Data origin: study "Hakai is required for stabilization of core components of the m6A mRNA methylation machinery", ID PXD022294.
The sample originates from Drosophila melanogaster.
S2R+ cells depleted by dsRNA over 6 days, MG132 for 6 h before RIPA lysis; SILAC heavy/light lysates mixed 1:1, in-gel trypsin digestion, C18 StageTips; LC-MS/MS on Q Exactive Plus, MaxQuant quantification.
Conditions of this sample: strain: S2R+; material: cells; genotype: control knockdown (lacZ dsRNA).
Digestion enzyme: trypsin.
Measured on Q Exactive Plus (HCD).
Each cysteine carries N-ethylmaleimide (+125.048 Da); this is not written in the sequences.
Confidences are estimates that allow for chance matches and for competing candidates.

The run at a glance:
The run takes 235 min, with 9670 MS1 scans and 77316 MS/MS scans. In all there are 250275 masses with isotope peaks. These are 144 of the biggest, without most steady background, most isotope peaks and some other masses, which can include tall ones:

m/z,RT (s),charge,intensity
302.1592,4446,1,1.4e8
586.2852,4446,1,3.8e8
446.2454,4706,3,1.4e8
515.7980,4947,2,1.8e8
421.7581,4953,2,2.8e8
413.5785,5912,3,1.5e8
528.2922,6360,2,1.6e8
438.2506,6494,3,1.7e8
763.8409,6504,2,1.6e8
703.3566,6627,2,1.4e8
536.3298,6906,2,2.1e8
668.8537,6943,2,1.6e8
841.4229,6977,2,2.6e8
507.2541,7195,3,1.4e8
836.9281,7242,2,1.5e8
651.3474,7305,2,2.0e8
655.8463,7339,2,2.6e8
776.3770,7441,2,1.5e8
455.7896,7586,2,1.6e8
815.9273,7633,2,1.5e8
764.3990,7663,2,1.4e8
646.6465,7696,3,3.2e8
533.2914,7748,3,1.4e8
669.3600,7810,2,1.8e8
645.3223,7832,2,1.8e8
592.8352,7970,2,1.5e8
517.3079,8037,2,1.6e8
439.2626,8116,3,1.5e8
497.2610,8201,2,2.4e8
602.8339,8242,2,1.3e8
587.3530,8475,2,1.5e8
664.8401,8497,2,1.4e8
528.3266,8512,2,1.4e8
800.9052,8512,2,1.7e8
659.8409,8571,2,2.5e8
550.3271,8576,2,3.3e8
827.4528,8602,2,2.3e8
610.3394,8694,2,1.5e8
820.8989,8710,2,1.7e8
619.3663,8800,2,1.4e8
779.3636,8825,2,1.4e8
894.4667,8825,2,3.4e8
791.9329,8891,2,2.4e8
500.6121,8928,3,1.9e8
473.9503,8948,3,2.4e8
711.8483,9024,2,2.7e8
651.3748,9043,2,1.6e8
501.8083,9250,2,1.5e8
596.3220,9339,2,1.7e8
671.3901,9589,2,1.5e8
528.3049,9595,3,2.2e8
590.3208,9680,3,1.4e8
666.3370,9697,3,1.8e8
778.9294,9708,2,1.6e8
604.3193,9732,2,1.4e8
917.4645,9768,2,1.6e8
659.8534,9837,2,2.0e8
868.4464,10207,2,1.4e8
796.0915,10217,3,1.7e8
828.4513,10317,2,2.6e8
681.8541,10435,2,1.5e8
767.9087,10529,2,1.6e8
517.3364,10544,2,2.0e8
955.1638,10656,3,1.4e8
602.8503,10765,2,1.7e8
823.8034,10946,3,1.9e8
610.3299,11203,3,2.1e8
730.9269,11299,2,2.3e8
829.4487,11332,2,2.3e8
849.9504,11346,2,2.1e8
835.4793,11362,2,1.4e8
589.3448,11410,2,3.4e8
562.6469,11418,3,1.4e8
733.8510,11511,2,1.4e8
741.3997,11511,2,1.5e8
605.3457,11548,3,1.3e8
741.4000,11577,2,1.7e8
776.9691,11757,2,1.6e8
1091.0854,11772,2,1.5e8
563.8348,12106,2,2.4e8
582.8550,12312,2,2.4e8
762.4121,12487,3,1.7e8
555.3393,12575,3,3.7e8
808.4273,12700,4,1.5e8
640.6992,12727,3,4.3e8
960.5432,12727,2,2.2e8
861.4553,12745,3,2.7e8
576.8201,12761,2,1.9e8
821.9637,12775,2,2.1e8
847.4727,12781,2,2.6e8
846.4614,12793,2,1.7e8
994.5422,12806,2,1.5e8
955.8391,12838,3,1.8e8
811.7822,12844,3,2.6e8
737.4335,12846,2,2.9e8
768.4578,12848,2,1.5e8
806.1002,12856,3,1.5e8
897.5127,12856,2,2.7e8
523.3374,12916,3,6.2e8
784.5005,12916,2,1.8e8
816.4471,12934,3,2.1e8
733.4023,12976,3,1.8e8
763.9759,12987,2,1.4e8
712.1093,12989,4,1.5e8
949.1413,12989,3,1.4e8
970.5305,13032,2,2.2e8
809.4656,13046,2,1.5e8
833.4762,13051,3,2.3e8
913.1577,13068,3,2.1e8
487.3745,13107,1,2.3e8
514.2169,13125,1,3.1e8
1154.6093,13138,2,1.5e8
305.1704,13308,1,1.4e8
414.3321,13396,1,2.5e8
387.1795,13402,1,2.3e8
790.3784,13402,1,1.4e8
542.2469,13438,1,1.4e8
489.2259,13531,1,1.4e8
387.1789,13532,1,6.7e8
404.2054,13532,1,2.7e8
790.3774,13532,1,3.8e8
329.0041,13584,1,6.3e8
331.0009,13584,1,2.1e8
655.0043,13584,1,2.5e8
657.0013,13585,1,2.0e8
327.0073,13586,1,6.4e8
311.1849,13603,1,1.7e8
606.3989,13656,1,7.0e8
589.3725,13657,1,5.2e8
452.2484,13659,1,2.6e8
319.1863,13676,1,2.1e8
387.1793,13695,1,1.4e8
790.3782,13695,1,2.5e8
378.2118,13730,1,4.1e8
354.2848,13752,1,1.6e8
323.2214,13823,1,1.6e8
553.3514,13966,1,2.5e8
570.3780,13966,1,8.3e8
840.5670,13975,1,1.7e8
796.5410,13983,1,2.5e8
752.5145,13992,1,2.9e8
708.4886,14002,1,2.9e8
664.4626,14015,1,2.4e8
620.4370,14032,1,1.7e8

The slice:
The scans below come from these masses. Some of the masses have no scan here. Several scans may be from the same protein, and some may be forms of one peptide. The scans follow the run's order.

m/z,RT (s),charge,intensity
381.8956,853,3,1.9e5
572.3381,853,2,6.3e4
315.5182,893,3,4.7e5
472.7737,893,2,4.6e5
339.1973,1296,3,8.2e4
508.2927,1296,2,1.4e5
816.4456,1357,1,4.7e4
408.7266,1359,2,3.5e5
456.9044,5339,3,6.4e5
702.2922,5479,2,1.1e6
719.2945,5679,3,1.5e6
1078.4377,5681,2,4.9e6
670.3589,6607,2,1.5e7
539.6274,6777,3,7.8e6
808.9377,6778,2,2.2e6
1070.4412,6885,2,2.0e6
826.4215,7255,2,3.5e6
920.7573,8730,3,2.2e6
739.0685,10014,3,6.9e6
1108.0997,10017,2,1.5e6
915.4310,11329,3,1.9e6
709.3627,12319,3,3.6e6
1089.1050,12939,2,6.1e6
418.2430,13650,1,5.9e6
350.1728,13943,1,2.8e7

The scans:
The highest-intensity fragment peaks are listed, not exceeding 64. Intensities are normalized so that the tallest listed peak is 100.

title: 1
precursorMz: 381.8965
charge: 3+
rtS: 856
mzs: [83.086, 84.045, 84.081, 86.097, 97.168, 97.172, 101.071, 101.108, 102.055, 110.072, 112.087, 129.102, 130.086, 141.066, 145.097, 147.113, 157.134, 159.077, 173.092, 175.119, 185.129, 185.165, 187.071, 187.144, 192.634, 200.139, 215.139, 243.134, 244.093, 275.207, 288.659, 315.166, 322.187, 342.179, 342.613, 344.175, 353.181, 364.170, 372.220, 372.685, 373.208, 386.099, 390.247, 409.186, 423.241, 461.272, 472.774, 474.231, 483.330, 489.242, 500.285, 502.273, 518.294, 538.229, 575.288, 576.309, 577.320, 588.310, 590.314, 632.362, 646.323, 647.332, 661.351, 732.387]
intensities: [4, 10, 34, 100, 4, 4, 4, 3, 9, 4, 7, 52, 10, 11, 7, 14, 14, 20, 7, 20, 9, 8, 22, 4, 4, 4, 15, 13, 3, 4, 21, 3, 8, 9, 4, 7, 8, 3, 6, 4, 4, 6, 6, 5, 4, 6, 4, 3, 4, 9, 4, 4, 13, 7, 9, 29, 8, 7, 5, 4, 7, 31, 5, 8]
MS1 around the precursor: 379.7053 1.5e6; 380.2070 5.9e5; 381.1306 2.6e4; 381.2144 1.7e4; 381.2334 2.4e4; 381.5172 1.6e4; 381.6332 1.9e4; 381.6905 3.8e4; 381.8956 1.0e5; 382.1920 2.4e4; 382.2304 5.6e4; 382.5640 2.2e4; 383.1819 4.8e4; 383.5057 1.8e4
Call: AKVIAAEGEKK
How sure: confident, 99%
Annotated peaks: 84.05 imm E-H2O; 84.08 imm K-NH3; 86.10 imm L/I; 101.11 imm K; 102.06 imm E; 129.10 y_1-H2O; 130.09 y_1-NH3; 147.11 y_1; 200.14 b_2; 275.21 y_2; 315.17 internal GEK; 423.24 y_8++; 461.27 y_4; 472.77 y_9++; 483.33 b_5; 590.31 y_5; 661.35 y_6; 732.39 y_7

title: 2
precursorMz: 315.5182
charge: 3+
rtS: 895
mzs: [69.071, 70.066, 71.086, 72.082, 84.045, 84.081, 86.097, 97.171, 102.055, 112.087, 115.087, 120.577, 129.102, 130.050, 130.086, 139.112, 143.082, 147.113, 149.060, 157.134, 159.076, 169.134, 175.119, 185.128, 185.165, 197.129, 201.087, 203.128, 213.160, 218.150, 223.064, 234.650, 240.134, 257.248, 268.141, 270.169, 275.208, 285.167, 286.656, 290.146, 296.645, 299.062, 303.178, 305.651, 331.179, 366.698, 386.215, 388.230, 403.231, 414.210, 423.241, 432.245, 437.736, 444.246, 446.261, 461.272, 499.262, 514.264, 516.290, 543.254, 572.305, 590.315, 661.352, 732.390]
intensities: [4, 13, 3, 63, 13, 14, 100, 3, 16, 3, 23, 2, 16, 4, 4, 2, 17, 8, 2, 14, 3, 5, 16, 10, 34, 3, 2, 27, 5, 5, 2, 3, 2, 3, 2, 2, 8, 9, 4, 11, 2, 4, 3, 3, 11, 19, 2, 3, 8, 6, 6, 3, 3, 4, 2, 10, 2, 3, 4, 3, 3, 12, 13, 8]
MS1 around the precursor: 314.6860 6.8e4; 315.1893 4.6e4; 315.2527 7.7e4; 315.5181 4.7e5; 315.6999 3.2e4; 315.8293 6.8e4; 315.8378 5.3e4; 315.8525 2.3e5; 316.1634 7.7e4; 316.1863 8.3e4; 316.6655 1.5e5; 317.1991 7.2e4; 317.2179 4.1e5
Compared with scan 1, the neutral mass is about 199.13 Da lighter. Recurring here: scan 1's y_1, y_2, y_4, y_5, y_6, y_7 and y_8++.
Call: VIAAEGEKK
How sure: confident, 99%
Annotated peaks: 72.08 imm V; 84.05 imm E-H2O; 84.08 imm K-NH3; 86.10 imm L/I; 102.06 imm E; 115.09 internal AA-CO; 129.10 y_1-H2O; 130.09 y_1-NH3; 143.08 internal AA; 147.11 y_1; 157.13 internal IA-CO; 185.13 internal IA; 185.17 a_2; 201.09 internal AE; 213.16 b_2; 275.21 y_2; 286.66 y_5-H2O++; 331.18 y_6++; 366.70 y_7++; 423.24 y_8++; 444.25 y_4-NH3; 461.27 y_4; 572.31 y_5-H2O; 590.32 y_5; 661.35 y_6; 732.39 y_7

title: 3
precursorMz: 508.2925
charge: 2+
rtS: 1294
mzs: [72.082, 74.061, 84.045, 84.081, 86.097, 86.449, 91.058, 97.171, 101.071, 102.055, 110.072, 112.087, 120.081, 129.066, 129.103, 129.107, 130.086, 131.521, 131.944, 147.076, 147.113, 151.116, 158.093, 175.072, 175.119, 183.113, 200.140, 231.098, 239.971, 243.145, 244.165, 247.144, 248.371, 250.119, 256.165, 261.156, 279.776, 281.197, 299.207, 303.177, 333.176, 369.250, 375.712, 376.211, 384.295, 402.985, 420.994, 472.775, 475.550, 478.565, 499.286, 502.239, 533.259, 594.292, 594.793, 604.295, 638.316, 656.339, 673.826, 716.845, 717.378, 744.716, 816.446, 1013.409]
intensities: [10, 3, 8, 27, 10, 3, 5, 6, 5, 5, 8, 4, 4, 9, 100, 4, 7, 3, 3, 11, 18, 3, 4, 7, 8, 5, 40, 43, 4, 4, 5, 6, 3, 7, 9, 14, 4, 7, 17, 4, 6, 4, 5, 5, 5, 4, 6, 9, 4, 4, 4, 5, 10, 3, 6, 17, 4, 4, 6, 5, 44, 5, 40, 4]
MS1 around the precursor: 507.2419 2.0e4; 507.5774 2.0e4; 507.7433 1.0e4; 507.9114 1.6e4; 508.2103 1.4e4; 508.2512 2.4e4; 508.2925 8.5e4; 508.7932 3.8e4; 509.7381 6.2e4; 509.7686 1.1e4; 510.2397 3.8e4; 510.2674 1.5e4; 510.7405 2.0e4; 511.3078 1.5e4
Compared with scan 1, this peptide measures about 128.10 Da lighter. Shared peaks include scan 1's b_2 and y_1. Shifted by that mass: that scan's y_4 to 333.18 (y_3 here), y_6 to 533.26 (y_5 here), y_7 to 604.30 (y_6 here).
Call: AKVIAAEGEK
How sure: confident, 99%
Annotated peaks: 72.08 imm V; 84.05 imm E-H2O; 84.08 imm K-NH3; 86.10 imm L/I; 102.06 imm E; 129.10 y_1-H2O; 130.09 y_1-NH3; 147.11 y_1; 183.11 b_2-NH3; 200.14 b_2; 256.17 internal IAA; 281.20 b_3-H2O; 299.21 b_3; 333.18 y_3; 472.78 y_9++; 499.29 parent-H2O++; 533.26 y_5; 604.30 y_6; 717.38 y_7; 816.45 y_8

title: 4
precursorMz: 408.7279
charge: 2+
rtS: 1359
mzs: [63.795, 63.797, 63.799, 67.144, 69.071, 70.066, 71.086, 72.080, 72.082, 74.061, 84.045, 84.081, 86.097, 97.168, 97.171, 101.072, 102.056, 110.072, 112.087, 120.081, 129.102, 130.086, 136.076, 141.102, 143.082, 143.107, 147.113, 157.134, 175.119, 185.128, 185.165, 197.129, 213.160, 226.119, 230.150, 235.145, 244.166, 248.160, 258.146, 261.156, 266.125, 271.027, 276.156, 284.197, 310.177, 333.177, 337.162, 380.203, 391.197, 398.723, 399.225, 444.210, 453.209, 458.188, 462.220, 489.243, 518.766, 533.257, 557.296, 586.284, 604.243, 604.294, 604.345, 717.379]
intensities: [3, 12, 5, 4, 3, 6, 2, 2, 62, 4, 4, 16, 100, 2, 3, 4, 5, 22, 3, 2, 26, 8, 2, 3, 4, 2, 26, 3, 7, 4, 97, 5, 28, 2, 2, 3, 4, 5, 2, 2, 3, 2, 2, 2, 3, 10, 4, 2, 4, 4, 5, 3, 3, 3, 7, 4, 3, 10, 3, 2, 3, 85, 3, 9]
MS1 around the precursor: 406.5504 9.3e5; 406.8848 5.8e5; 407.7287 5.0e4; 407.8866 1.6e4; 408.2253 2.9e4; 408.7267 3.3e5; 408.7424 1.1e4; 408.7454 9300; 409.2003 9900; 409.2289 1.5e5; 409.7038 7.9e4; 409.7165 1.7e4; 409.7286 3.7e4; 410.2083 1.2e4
Against scan 2, this peptide measures about 128.09 Da lighter. The peaks in common include that scan's b_2 and y_1. Moved by the same mass: scan 2's y_4 to 333.18 (y_3 here), y_5 to 462.22 (y_4 here), y_6 to 533.26 (y_5 here), y_7 to 604.29 (y_6 here).
Call: VIAAEGEK
How sure: confident, 99%
Annotated peaks: 72.08 imm V; 84.05 imm E-H2O; 84.08 imm K-NH3; 86.10 imm L/I; 102.06 imm E; 129.10 y_1-H2O; 130.09 y_1-NH3; 143.08 internal AA; 147.11 y_1; 157.13 internal IA-CO; 185.13 internal IA; 185.17 a_2; 213.16 b_2; 258.15 y_2-H2O; 276.16 y_2; 284.20 b_3; 333.18 y_3; 444.21 y_4-H2O; 462.22 y_4; 533.26 y_5; 586.28 y_6-H2O; 604.29 y_6; 717.38 y_7

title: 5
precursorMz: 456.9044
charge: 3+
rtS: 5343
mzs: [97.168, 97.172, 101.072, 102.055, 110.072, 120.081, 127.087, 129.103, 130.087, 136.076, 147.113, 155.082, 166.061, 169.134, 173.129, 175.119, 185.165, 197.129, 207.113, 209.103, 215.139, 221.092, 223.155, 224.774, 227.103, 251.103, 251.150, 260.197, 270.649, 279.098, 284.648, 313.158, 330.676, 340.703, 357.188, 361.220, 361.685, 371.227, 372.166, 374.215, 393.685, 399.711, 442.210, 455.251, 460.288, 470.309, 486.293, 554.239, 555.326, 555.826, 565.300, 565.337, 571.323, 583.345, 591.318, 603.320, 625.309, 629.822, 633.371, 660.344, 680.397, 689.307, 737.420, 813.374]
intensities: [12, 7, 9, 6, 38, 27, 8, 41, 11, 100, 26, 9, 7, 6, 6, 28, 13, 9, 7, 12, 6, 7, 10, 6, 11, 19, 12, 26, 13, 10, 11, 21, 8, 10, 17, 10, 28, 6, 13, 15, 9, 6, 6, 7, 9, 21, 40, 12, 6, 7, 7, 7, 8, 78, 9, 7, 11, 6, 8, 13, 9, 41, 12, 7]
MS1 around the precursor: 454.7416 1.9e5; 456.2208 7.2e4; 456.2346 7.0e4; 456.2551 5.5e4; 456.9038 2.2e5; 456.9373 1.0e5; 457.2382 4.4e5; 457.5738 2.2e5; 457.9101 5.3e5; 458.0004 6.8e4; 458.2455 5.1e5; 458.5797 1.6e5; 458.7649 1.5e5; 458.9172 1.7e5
Call: YAHLM(ox)GPPPELK
How sure: confident, 99%
Annotated peaks: 102.06 imm E; 110.07 imm H; 127.09 internal GP-CO; 129.10 y_1-H2O; 130.09 y_1-NH3; 136.08 imm Y; 147.11 y_1; 155.08 internal GP; 207.11 a_2; 209.10 internal AH; 223.16 internal HL-CO; 227.10 internal PE; 251.15 internal HL; 260.20 y_2; 340.70 y_6++; 371.23 y_3-H2O; 372.17 b_3; 393.69 b_7++; 442.21 b_8++; 486.29 y_4; 565.34 y_5-H2O; 571.32 y_11-CH4SO++; 583.35 y_5; 603.32 y_11++; 625.31 b_6-CH4SO; 680.40 y_6; 689.31 b_6; 737.42 y_7

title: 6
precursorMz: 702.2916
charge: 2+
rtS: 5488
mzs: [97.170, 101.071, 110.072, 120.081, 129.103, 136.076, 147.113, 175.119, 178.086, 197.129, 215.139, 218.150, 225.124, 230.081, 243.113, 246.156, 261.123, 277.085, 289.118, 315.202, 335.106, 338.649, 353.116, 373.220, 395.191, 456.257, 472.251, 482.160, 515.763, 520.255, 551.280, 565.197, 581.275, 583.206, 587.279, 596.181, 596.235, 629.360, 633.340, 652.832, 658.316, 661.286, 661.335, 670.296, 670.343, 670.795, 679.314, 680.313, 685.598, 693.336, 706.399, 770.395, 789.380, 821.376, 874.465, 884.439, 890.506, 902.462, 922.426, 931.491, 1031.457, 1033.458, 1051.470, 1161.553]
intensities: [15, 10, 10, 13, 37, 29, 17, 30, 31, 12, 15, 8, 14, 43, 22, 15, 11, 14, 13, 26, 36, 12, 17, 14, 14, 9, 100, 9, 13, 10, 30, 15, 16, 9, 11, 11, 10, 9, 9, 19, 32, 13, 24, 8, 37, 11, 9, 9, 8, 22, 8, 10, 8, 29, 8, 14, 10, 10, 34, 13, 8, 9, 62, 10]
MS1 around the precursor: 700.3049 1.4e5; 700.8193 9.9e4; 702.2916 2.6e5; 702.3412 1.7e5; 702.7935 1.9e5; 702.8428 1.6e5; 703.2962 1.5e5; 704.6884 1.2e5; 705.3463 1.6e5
Call: unknown

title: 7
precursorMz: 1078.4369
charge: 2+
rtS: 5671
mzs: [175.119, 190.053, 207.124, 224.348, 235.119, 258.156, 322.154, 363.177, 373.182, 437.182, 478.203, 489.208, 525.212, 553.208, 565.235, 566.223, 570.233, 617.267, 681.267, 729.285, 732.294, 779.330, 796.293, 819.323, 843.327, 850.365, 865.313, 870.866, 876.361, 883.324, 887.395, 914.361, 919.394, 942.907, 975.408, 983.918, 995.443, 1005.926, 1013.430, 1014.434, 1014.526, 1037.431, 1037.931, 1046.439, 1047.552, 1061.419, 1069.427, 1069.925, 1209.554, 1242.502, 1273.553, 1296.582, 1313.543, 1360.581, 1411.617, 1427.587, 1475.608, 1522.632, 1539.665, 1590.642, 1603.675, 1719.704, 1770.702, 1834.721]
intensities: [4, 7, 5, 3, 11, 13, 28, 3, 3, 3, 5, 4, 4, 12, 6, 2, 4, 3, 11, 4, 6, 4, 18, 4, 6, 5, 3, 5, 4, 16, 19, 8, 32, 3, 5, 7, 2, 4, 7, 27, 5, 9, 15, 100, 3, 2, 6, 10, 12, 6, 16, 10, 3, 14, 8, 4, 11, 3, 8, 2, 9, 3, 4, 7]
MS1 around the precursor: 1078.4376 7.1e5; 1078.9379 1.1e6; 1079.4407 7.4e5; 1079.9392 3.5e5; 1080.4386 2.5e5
Call: (ac)-M(ox)EPHQDSPVYANYEDM(ox)R
How sure: confident, 98%
Annotated peaks: 175.12 y_1; 190.05 b_1; 207.12 internal PH-CO; 235.12 internal PH; 258.16 y_2-CH4SO; 322.15 y_2; 363.18 internal PHQ; 373.18 y_3-CH4SO; 437.18 y_3; 478.20 internal PHQD; 489.21 b_4-CH4SO; 525.21 a_4; 553.21 b_4; 565.24 internal PHQDS; 566.22 y_4; 617.27 b_5-CH4SO; 681.27 b_5; 729.29 y_5; 732.29 b_6-CH4SO; 779.33 y_6-CH4SO; 796.29 b_6; 819.32 b_7-CH4SO; 843.33 y_6; 850.37 y_7-CH4SO; 865.31 b_7-H2O; 870.87 y_14++; 883.32 b_7; 887.40 y_15-CH4SO++; 914.36 y_7; 919.39 y_15++; 975.41 y_16-NH3++; 983.92 y_16++; 1013.43 y_8-CH4SO; 1046.44 parent-CH4SO++; 1069.43 parent-H2O++; 1069.93 parent-NH3++; 1209.55 y_10-CH4SO; 1242.50 b_10; 1273.55 y_10; 1296.58 y_11-CH4SO; 1313.54 b_11; 1360.58 y_11; 1411.62 y_12-CH4SO; 1427.59 b_12; 1475.61 y_12; 1539.67 y_13-CH4SO; 1590.64 b_13; 1603.68 y_13; 1719.70 b_14; 1834.72 b_15

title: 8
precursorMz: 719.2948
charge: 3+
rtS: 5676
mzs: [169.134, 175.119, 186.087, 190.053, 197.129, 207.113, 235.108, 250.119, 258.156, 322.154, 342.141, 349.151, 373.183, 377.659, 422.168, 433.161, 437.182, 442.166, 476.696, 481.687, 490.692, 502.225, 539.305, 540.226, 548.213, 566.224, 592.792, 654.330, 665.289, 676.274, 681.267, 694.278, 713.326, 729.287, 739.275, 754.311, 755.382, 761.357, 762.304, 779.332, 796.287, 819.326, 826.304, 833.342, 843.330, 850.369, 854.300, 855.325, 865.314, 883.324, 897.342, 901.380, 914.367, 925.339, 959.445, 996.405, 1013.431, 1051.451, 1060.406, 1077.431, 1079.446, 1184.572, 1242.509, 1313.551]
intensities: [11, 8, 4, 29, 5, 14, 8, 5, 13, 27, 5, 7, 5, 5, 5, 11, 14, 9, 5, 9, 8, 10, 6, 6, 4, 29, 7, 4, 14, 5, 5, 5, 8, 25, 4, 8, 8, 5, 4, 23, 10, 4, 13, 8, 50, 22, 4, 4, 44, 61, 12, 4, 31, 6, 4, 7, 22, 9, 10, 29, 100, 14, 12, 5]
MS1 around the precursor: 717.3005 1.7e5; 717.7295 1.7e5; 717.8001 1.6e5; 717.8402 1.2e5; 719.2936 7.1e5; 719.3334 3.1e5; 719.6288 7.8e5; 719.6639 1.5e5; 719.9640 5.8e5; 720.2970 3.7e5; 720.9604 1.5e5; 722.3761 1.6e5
Same neutral mass as scan 7, in a different charge state and at about the same time. Recurring here: that scan's b_11, y_1, y_2, y_3, y_4, y_5, y_6 and y_7.
Call: (ac)-M(ox)EPHQDSPVYANYEDM(ox)R
How sure: confident, 99%
Annotated peaks: 169.13 internal PV-CO; 175.12 y_1; 186.09 internal AN; 190.05 b_1; 197.13 internal PV; 207.11 internal YA-CO; 235.11 internal YA; 258.16 y_2-CH4SO; 322.15 y_2; 349.15 internal YAN; 373.18 y_3-CH4SO; 422.17 y_6++; 433.16 b_7-H2O++; 437.18 y_3; 442.17 b_7++; 481.69 b_8-H2O++; 490.69 b_8++; 502.23 y_4-CH4SO; 540.23 b_9++; 548.21 y_4-H2O; 566.22 y_4; 665.29 y_5-CH4SO; 681.27 b_5; 729.29 y_5; 779.33 y_6-CH4SO; 796.29 b_6; 819.33 b_7-CH4SO; 826.30 y_6-NH3; 843.33 y_6; 850.37 y_7-CH4SO; 855.33 a_7; 865.31 b_7-H2O; 883.32 b_7; 897.34 y_7-NH3; 914.37 y_7; 1013.43 y_8-CH4SO; 1051.45 a_9; 1060.41 y_8-NH3; 1077.43 y_8; 1079.45 b_9; 1242.51 b_10; 1313.55 b_11

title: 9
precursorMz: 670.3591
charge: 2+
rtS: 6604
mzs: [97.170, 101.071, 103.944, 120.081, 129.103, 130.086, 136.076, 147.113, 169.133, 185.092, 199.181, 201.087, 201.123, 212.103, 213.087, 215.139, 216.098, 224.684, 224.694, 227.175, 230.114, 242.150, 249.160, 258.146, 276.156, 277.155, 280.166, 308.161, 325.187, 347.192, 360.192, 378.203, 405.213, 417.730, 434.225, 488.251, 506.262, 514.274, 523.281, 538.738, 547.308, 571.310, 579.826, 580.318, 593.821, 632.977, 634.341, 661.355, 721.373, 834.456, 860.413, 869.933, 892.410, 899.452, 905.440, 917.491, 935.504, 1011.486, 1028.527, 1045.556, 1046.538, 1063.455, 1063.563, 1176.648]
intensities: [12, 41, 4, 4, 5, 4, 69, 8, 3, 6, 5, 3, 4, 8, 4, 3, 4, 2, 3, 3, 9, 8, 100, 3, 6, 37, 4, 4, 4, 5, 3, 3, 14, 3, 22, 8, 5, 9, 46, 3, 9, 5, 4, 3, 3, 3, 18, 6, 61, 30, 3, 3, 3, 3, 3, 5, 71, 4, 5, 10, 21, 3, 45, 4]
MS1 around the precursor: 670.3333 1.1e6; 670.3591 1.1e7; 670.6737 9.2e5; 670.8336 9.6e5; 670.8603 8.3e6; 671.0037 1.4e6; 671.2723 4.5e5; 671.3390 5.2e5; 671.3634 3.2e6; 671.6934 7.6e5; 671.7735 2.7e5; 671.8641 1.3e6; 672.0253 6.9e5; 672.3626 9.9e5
Call: YLQTLSSISAEK
How sure: confident, 99%
Annotated peaks: 101.07 imm Q; 129.10 y_1-H2O; 130.09 y_1-NH3; 136.08 imm Y; 147.11 y_1; 201.09 internal AE; 201.12 internal LS; 212.10 internal QT-H2O; 215.14 internal TL; 230.11 internal QT; 242.15 internal LQ; 249.16 a_2; 258.15 y_2-H2O; 276.16 y_2; 277.16 b_2; 347.19 y_3; 405.21 b_3; 417.73 y_8++; 434.23 y_4; 488.25 b_4-H2O; 506.26 b_4; 523.28 y_10-H2O++; 547.31 y_5; 579.83 y_11-H2O++; 580.32 y_11-NH3++; 634.34 y_6; 661.36 parent-H2O++; 721.37 y_7; 834.46 y_8; 917.49 y_9-H2O; 935.50 y_9; 1045.56 y_10-H2O; 1063.56 y_10; 1176.65 y_11

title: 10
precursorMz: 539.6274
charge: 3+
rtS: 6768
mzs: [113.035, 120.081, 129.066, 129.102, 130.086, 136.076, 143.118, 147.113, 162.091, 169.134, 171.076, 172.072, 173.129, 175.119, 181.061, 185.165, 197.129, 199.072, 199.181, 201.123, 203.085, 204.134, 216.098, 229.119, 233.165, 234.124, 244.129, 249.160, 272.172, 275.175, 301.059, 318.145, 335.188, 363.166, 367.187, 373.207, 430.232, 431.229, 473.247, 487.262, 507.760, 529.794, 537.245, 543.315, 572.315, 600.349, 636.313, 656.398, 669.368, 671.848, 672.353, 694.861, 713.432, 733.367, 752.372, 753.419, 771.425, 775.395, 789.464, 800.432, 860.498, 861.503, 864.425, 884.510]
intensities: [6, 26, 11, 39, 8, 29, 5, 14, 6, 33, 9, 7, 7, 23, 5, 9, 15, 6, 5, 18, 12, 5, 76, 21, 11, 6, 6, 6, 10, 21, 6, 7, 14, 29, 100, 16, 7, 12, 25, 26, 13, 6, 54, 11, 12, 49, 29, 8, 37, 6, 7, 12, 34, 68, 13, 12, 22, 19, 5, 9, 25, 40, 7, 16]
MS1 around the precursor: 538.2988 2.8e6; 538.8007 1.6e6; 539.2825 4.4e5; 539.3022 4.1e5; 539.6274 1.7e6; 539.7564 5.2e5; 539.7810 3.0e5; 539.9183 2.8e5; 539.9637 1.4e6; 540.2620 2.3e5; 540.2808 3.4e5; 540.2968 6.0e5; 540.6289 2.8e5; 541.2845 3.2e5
Call: VEIKDVSLPVSM(ox)QR
How sure: probable, 90%
Annotated peaks: 175.12 y_1; 201.12 a_2; 229.12 b_2; 335.19 y_6-CH4SO++; 367.19 y_6++; 430.23 internal KDVS; 473.25 y_4-CH4SO; 537.25 y_4; 572.32 y_5-CH4SO; 636.31 y_5; 669.37 y_6-CH4SO; 733.37 y_6; 753.42 b_7-H2O; 771.43 b_7; 884.51 b_8
Probably mixed in: TNFLINTPR (2+, m/z 538.30): 216.10 b_2; 272.17 y_2; 363.17 b_3; 487.26 y_4; 600.35 y_5; 713.43 y_6; 860.50 y_7

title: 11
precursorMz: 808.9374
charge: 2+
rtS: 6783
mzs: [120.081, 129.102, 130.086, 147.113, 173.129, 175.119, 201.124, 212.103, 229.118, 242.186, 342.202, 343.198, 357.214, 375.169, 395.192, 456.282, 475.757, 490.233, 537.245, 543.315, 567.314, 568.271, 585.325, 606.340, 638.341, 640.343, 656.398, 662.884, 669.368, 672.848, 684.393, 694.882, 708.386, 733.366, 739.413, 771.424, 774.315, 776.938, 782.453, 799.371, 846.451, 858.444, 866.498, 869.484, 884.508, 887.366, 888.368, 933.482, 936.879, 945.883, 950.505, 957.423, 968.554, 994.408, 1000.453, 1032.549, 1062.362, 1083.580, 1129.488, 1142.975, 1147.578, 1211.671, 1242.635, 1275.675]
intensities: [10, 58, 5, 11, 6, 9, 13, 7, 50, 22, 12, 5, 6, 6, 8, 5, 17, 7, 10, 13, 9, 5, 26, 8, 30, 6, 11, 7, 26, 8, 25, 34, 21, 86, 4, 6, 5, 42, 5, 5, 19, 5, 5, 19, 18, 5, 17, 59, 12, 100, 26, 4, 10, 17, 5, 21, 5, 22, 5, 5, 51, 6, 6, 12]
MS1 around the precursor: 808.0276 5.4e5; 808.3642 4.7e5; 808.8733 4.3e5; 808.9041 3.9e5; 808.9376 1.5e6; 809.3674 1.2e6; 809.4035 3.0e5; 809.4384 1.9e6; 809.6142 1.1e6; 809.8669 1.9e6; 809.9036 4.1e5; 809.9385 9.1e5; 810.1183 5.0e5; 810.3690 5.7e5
Same neutral mass as scan 10, at another charge and at about the same time. The peaks in common include scan 10's b_2, b_7, b_8, y_1, y_4 and y_6.
Call: VEIKDVSLPVSM(ox)QR
How sure: confident, 99%
Annotated peaks: 175.12 y_1; 201.12 a_2; 229.12 b_2; 242.19 internal IK; 342.20 b_3; 343.20 internal KDV; 357.21 internal IKD; 456.28 internal IKDV; 537.25 y_4; 567.31 b_5-H2O; 585.33 b_5; 606.34 y_11-CH4SO++; 638.34 y_11++; 656.40 a_6; 662.88 y_12-CH4SO++; 669.37 y_6-CH4SO; 684.39 b_6; 694.88 y_12++; 733.37 y_6; 771.42 b_7; 776.94 parent-CH4SO++; 782.45 y_7-CH4SO; 846.45 y_7; 866.50 b_8-H2O; 869.48 y_8-CH4SO; 884.51 b_8; 933.48 y_8; 968.55 y_9-CH4SO; 1032.55 y_9; 1083.58 y_10-CH4SO; 1147.58 y_10; 1211.67 y_11-CH4SO; 1275.68 y_11
Probably mixed in: SRNDDDDEDLTRDLDDPPAEPNVQEVHK (4+, m/z 809.36): 147.11 y_1; 640.34 y_5; 739.41 y_6; 950.51 y_8; 1062.36 b_9

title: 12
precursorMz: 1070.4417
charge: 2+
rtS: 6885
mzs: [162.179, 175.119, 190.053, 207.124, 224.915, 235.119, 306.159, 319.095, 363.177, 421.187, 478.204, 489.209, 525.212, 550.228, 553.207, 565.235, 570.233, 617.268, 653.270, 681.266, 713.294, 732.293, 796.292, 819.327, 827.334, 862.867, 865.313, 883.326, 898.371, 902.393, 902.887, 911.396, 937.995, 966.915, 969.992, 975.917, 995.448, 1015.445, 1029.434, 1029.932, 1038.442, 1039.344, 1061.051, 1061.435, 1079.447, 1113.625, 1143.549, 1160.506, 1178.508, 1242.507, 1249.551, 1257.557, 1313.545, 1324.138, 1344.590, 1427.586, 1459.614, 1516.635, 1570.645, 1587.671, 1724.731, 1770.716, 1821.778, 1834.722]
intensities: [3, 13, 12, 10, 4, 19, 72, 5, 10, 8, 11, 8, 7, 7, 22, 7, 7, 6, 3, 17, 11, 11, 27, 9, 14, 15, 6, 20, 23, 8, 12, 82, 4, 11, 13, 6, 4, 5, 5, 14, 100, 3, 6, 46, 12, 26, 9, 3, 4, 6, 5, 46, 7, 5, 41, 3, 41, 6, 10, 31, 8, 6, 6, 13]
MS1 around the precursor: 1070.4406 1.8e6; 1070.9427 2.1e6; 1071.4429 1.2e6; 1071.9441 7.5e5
Relative to scan 7, the neutral mass is about 15.99 Da lighter. Recurring here: that scan's b_5, b_6, b_7, b_10, b_11, b_12, b_15 and y_1. Moved by the same mass: that scan's y_2 to 306.16, y_3 to 421.19, y_4 to 550.23, y_5 to 713.29, y_6 to 827.33.
Call: (ac)-M(ox)EPHQDSPVYANYEDMR
How sure: confident, 99%
Annotated peaks: 175.12 y_1; 190.05 b_1; 207.12 internal PH-CO; 235.12 internal PH; 306.16 y_2; 319.10 b_2; 363.18 internal PHQ; 421.19 y_3; 478.20 internal PHQD; 489.21 b_4-CH4SO; 525.21 a_4; 550.23 y_4; 553.21 b_4; 565.24 internal PHQDS; 617.27 b_5-CH4SO; 653.27 a_5; 681.27 b_5; 713.29 y_5; 732.29 b_6-CH4SO; 796.29 b_6; 819.33 b_7-CH4SO; 827.33 y_6; 862.87 y_14++; 865.31 b_7-H2O; 883.33 b_7; 898.37 y_7; 902.39 y_15-H2O++; 902.89 y_15-NH3++; 911.40 y_15++; 966.92 y_16-H2O++; 975.92 y_16++; 1015.45 b_9-CH4SO; 1038.44 parent-CH4SO++; 1061.44 y_8; 1079.45 b_9; 1160.51 y_9; 1178.51 b_10-CH4SO; 1242.51 b_10; 1249.55 b_11-CH4SO; 1257.56 y_10; 1313.55 b_11; 1344.59 y_11; 1427.59 b_12; 1459.61 y_12; 1570.65 y_13-NH3; 1587.67 y_13; 1724.73 y_14; 1770.72 b_15-CH4SO; 1821.78 y_15; 1834.72 b_15

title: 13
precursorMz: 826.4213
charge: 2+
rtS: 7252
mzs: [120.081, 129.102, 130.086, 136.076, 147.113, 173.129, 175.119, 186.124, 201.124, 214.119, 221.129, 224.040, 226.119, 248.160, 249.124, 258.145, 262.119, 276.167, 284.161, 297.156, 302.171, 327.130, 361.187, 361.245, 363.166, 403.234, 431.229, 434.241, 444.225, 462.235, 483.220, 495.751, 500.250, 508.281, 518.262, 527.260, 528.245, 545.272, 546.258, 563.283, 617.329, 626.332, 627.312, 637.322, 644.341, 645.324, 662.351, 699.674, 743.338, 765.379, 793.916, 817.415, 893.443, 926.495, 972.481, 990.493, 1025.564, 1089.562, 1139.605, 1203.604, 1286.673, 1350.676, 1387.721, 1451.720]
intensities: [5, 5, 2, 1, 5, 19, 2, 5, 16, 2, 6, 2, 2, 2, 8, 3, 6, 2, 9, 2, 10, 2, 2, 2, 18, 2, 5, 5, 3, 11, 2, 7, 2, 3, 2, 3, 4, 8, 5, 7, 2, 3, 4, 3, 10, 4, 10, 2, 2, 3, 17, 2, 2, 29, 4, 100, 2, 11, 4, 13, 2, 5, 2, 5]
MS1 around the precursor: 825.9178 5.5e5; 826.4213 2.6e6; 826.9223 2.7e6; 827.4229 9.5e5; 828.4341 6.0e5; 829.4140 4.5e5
Call: TVTFNVPQQEM(ox)LTK
How sure: confident, 99%
Annotated peaks: 120.08 imm F; 129.10 y_1-H2O; 130.09 y_1-NH3; 147.11 y_1; 173.13 a_2; 186.12 internal NV-CO; 201.12 b_2; 214.12 internal NV; 221.13 internal TF-CO; 226.12 internal PQ; 248.16 y_2; 249.12 internal TF; 262.12 internal FN; 284.16 b_3-H2O; 302.17 b_3; 361.19 internal FNV; 361.25 y_3; 363.17 internal TFN; 431.23 b_4-H2O; 462.24 internal VTFN; 483.22 internal PQQE; 495.75 y_8++; 508.28 y_4; 545.27 b_5-H2O; 546.26 b_5-NH3; 563.28 b_5; 637.32 y_5; 644.34 b_6-H2O; 645.32 b_6-NH3; 662.35 b_6; 743.34 internal PQQEM(ox)L; 765.38 y_6; 817.42 parent-H2O++; 893.44 y_7; 926.50 y_8-CH4SO; 972.48 y_8-H2O; 990.49 y_8; 1025.56 y_9-CH4SO; 1089.56 y_9; 1139.61 y_10-CH4SO; 1203.60 y_10; 1286.67 y_11-CH4SO; 1350.68 y_11; 1387.72 y_12-CH4SO; 1451.72 y_12

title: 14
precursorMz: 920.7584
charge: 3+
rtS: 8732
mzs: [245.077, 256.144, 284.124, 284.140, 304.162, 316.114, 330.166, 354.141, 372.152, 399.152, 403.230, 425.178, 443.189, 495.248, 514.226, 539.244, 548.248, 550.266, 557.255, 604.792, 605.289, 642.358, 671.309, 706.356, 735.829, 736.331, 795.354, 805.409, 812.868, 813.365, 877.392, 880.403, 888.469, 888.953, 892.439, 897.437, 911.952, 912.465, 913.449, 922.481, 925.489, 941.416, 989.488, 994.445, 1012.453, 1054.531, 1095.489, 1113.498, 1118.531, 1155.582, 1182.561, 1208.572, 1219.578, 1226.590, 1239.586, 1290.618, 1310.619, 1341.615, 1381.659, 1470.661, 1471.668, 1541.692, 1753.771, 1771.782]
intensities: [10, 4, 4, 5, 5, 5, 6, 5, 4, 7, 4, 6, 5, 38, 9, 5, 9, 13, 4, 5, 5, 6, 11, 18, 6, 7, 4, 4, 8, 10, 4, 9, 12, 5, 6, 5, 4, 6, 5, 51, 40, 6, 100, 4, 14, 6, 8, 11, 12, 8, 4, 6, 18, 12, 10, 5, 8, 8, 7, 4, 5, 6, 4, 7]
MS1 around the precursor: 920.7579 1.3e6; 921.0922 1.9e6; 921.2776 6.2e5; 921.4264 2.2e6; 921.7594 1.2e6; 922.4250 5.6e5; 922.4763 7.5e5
Call: ETLAHNM(ox)QATLDEATEPWGVM(ox)VER
How sure: confident, 98%
Annotated peaks: 245.08 internal DE; 256.14 internal PW-CO; 284.14 internal PW; 304.16 y_2; 316.11 internal DEA; 330.17 internal TLD; 403.23 y_3; 495.25 y_8++; 514.23 internal TEPW; 548.25 b_10-H2O++; 550.27 y_4; 557.26 b_10++; 604.79 b_11-H2O++; 605.29 b_11-NH3++; 642.36 y_6-CH4SO; 671.31 b_12++; 706.36 y_6; 735.83 b_13++; 736.33 b_13++ iso1; 812.87 b_15-H2O++; 813.37 b_15-H2O++ iso1; 877.39 b_16-H2O++; 892.44 y_7; 925.49 y_8-CH4SO; 941.42 b_8; 989.49 y_8; 994.45 b_9-H2O; 1012.45 b_9; 1054.53 y_9-CH4SO; 1095.49 b_10-H2O; 1113.50 b_10; 1118.53 y_9; 1155.58 y_10-CH4SO; 1208.57 b_11-H2O; 1219.58 y_10; 1226.59 b_11; 1290.62 y_11; 1341.62 b_12; 1470.66 b_13; 1471.67 b_13 iso1; 1541.69 b_14; 1753.77 b_16-H2O; 1771.78 b_16

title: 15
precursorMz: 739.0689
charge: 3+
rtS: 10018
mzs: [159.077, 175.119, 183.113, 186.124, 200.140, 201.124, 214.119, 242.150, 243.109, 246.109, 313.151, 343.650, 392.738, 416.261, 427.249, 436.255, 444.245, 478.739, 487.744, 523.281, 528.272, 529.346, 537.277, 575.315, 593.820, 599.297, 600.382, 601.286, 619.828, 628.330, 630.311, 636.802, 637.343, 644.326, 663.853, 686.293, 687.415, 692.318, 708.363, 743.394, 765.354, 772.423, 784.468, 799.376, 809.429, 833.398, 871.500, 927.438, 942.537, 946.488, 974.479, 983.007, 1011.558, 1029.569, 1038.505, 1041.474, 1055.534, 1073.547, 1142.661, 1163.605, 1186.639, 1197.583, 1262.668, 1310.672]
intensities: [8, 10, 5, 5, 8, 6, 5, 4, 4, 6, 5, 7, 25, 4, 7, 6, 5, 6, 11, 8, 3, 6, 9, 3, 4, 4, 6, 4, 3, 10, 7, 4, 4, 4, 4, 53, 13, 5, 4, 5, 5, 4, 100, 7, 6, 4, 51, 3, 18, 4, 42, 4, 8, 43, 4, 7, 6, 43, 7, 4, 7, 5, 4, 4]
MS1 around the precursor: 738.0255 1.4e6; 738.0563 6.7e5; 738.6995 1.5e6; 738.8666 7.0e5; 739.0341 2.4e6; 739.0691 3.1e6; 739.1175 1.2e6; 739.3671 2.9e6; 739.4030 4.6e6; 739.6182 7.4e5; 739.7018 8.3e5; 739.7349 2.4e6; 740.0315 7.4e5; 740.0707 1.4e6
Call: SATALKEASDVISASPSALQLR
How sure: confident, 99%
Annotated peaks: 159.08 b_2; 175.12 y_1; 183.11 internal IS-H2O; 201.12 internal IS; 242.15 internal LQ; 246.11 internal SAS; 313.15 b_4-H2O; 392.74 y_7++; 416.26 y_3; 427.25 y_8-H2O++; 436.26 y_8++; 444.25 b_5; 478.74 b_10-H2O++; 487.74 b_10++; 528.27 b_11-H2O++; 529.35 y_4; 537.28 b_11++; 593.82 b_12++; 600.38 y_5; 628.33 b_13-H2O++; 663.85 b_14-H2O++; 687.42 y_6; 772.42 b_8; 784.47 y_7; 871.50 y_8; 942.54 y_9; 974.48 b_10; 1011.56 y_10-H2O; 1029.57 y_10; 1055.53 b_11-H2O; 1073.55 b_11; 1142.66 y_11; 1186.64 b_12
Probably mixed in: AKEVEEFLQVNQIPGCER (3+, m/z 738.70): 200.14 b_2; 686.29 y_5; 799.38 y_6; 927.44 y_7; 946.49 b_8; 1041.47 y_8

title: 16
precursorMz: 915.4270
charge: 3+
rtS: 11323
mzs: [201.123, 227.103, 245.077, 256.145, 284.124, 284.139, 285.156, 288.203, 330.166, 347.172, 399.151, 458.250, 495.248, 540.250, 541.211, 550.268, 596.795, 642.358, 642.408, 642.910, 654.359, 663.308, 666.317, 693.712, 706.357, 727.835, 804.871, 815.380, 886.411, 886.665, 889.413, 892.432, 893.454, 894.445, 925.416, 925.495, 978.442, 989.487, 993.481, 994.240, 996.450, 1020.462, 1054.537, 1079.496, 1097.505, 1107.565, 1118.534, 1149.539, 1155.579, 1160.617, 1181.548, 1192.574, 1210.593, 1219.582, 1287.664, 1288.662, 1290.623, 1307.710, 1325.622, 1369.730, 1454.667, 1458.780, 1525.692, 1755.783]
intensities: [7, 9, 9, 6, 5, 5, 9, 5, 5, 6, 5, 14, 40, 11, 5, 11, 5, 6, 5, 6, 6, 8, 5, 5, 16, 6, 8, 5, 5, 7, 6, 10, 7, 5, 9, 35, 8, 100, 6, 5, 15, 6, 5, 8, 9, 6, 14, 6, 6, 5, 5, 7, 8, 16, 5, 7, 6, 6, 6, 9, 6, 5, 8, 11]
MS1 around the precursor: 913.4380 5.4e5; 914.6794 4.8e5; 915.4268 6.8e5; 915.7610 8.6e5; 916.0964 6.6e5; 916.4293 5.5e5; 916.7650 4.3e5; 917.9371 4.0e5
Relative to scan 14, the neutral mass is about 15.99 Da lighter. The peaks in common include that scan's y_4, y_6, y_7, y_8, y_8++, y_9, y_10 and y_11. Shifted by that mass: that scan's b_8 to 925.42, b_9 to 996.45, b_10 to 1097.51, b_11 to 1210.59, b_12 to 1325.62.
Call: ETLAHNMQATLDEATEPWGVM(ox)VER
How sure: confident, 98%
Annotated peaks: 227.10 internal EP; 245.08 internal DE; 256.15 internal PW-CO; 284.14 internal PW; 330.17 internal TLD; 495.25 y_8++; 540.25 b_10-H2O++; 550.27 y_4; 596.80 b_11-H2O++; 642.36 y_6-CH4SO; 663.31 b_12++; 666.32 b_6; 706.36 y_6; 727.84 b_13++; 804.87 b_15-H2O++; 815.38 y_14-H2O++; 892.43 y_7; 925.42 b_8; 925.50 y_8-CH4SO; 978.44 b_9-H2O; 989.49 y_8; 996.45 b_9; 1054.54 y_9-CH4SO; 1079.50 b_10-H2O; 1097.51 b_10; 1118.53 y_9; 1155.58 y_10-CH4SO; 1192.57 b_11-H2O; 1210.59 b_11; 1219.58 y_10; 1290.62 y_11; 1325.62 b_12; 1454.67 b_13; 1525.69 b_14; 1755.78 b_16

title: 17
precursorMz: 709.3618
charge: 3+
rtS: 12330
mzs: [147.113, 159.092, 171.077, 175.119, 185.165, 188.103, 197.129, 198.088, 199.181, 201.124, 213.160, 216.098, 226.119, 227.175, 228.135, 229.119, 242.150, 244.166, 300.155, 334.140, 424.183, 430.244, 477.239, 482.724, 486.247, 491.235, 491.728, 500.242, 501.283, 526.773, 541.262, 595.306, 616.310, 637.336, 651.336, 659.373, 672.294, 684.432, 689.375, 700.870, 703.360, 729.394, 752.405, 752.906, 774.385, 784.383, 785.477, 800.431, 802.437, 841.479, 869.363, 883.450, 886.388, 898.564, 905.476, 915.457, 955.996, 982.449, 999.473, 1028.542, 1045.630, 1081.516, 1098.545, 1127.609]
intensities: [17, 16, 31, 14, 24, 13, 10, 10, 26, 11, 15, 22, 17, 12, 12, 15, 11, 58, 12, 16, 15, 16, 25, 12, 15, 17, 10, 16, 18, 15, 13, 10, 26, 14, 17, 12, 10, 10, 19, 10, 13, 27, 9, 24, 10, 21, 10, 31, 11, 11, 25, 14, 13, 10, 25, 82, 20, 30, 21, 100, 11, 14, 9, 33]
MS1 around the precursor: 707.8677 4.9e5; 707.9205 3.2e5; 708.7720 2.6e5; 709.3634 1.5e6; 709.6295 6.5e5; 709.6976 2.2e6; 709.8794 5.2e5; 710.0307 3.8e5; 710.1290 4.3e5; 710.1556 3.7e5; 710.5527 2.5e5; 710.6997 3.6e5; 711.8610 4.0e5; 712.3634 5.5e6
Call: QSPEKSDNIVLDALDAWPK
How sure: confident, 99%
Annotated peaks: 147.11 y_1; 159.09 imm W; 185.17 internal IV-CO; 188.10 a_2; 198.09 b_2-H2O; 201.12 internal LD-CO; 213.16 internal IV; 216.10 b_2; 228.14 internal NI; 229.12 internal LD; 244.17 y_2; 300.16 internal LDA; 424.18 b_4-H2O; 430.24 y_3; 491.24 b_9-H2O++; 491.73 b_9-NH3++; 500.24 b_9++; 501.28 y_4; 541.26 b_10-NH3++; 616.31 y_5; 703.36 parent-H2O+++; 729.39 y_6; 800.43 y_7; 869.36 b_8-NH3; 886.39 b_8; 915.46 y_8; 956.00 y_17++; 982.45 b_9-NH3; 999.47 b_9; 1028.54 y_9; 1081.52 b_10-NH3; 1098.55 b_10; 1127.61 y_10

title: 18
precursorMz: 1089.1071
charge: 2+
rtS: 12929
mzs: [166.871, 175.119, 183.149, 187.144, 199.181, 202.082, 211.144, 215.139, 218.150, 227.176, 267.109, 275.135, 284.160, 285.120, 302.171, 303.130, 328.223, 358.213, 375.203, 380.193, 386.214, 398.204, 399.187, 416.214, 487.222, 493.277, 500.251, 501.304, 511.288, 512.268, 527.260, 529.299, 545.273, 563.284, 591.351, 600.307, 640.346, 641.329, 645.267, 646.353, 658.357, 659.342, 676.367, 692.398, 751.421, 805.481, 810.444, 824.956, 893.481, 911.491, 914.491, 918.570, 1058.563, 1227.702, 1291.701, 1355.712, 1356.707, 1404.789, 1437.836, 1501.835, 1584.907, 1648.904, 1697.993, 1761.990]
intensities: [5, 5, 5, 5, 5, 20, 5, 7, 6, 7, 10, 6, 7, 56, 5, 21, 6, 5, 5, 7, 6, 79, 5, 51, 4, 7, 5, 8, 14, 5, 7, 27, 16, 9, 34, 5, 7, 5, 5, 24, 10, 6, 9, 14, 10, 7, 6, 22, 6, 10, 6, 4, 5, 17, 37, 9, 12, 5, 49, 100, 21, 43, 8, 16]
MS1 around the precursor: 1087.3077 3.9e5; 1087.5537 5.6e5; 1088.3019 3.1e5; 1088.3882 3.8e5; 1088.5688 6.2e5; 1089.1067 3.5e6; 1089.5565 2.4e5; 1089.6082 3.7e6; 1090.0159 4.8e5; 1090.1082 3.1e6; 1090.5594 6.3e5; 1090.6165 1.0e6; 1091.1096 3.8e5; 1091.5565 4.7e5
Call: NSTIIFPLPM(ox)ELLTPYLAK
How sure: probable, 90%
Annotated peaks: 183.15 internal PL-CO; 187.14 internal TI-CO; 199.18 internal II-CO; 202.08 b_2; 211.14 internal PL; 215.14 internal TI; 218.15 y_2; 227.18 internal II; 275.14 a_3; 284.16 internal STI-H2O; 285.12 b_3-H2O; 302.17 internal STI; 303.13 b_3; 328.22 internal TII; 358.21 internal IFP; 398.20 b_4-H2O; 399.19 b_4-NH3; 416.21 b_4; 487.22 internal LPM(ox)E; 501.30 a_5; 511.29 b_5-H2O; 512.27 b_5-NH3; 529.30 b_5; 591.35 y_5; 600.31 internal PM(ox)ELL; 646.35 y_11++; 658.36 b_6-H2O; 659.34 b_6-NH3; 676.37 b_6; 692.40 y_6; 751.42 y_13++; 805.48 y_7; 824.96 y_14++; 918.57 y_8; 1227.70 y_11-CH4SO; 1291.70 y_11; 1404.79 y_12; 1437.84 y_13-CH4SO; 1501.84 y_13; 1584.91 y_14-CH4SO; 1648.90 y_14; 1697.99 y_15-CH4SO; 1761.99 y_15

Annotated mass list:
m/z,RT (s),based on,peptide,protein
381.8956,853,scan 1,AKVIAAEGEKK,Mec2
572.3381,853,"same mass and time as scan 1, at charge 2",AKVIAAEGEKK,Mec2
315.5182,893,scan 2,VIAAEGEKK,Mec2
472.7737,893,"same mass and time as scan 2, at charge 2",VIAAEGEKK,Mec2
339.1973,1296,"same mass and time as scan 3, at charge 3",AKVIAAEGEK,Mec2
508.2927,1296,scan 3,AKVIAAEGEK,Mec2
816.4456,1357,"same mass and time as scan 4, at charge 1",VIAAEGEK,Mec2
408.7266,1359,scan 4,VIAAEGEK,Mec2
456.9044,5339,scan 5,YAHLM(ox)GPPPELK,Mec2
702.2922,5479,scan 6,unlabelled,-
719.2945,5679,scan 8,(ac)-M(ox)EPHQDSPVYANYEDM(ox)R,Mec2
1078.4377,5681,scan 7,(ac)-M(ox)EPHQDSPVYANYEDM(ox)R,Mec2
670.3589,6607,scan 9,YLQTLSSISAEK,Mec2
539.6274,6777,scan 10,VEIKDVSLPVSM(ox)QR,Mec2
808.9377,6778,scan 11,VEIKDVSLPVSM(ox)QR,Mec2
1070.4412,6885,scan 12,(ac)-M(ox)EPHQDSPVYANYEDMR,Mec2
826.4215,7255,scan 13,TVTFNVPQQEM(ox)LTK,Mec2
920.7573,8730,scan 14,ETLAHNM(ox)QATLDEATEPWGVM(ox)VER,Mec2
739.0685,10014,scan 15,SATALKEASDVISASPSALQLR,Mec2
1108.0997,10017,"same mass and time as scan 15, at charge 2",SATALKEASDVISASPSALQLR,Mec2
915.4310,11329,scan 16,ETLAHNMQATLDEATEPWGVM(ox)VER,Mec2
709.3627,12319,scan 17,QSPEKSDNIVLDALDAWPK,Mec2
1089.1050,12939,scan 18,NSTIIFPLPM(ox)ELLTPYLAK,Mec2
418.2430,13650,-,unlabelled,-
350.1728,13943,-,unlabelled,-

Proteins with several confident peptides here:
- Scans 1, 2, 3, 4, 5, 7, 8, 9, 10, 11, 12, 13, 14, 15, 16, 17 and 18: 13 peptides of Mec2 (Mec2, Q9VWL0). These scans cover residues 1-17, 132-145, 202-239 and 253-347 of its 350 residues.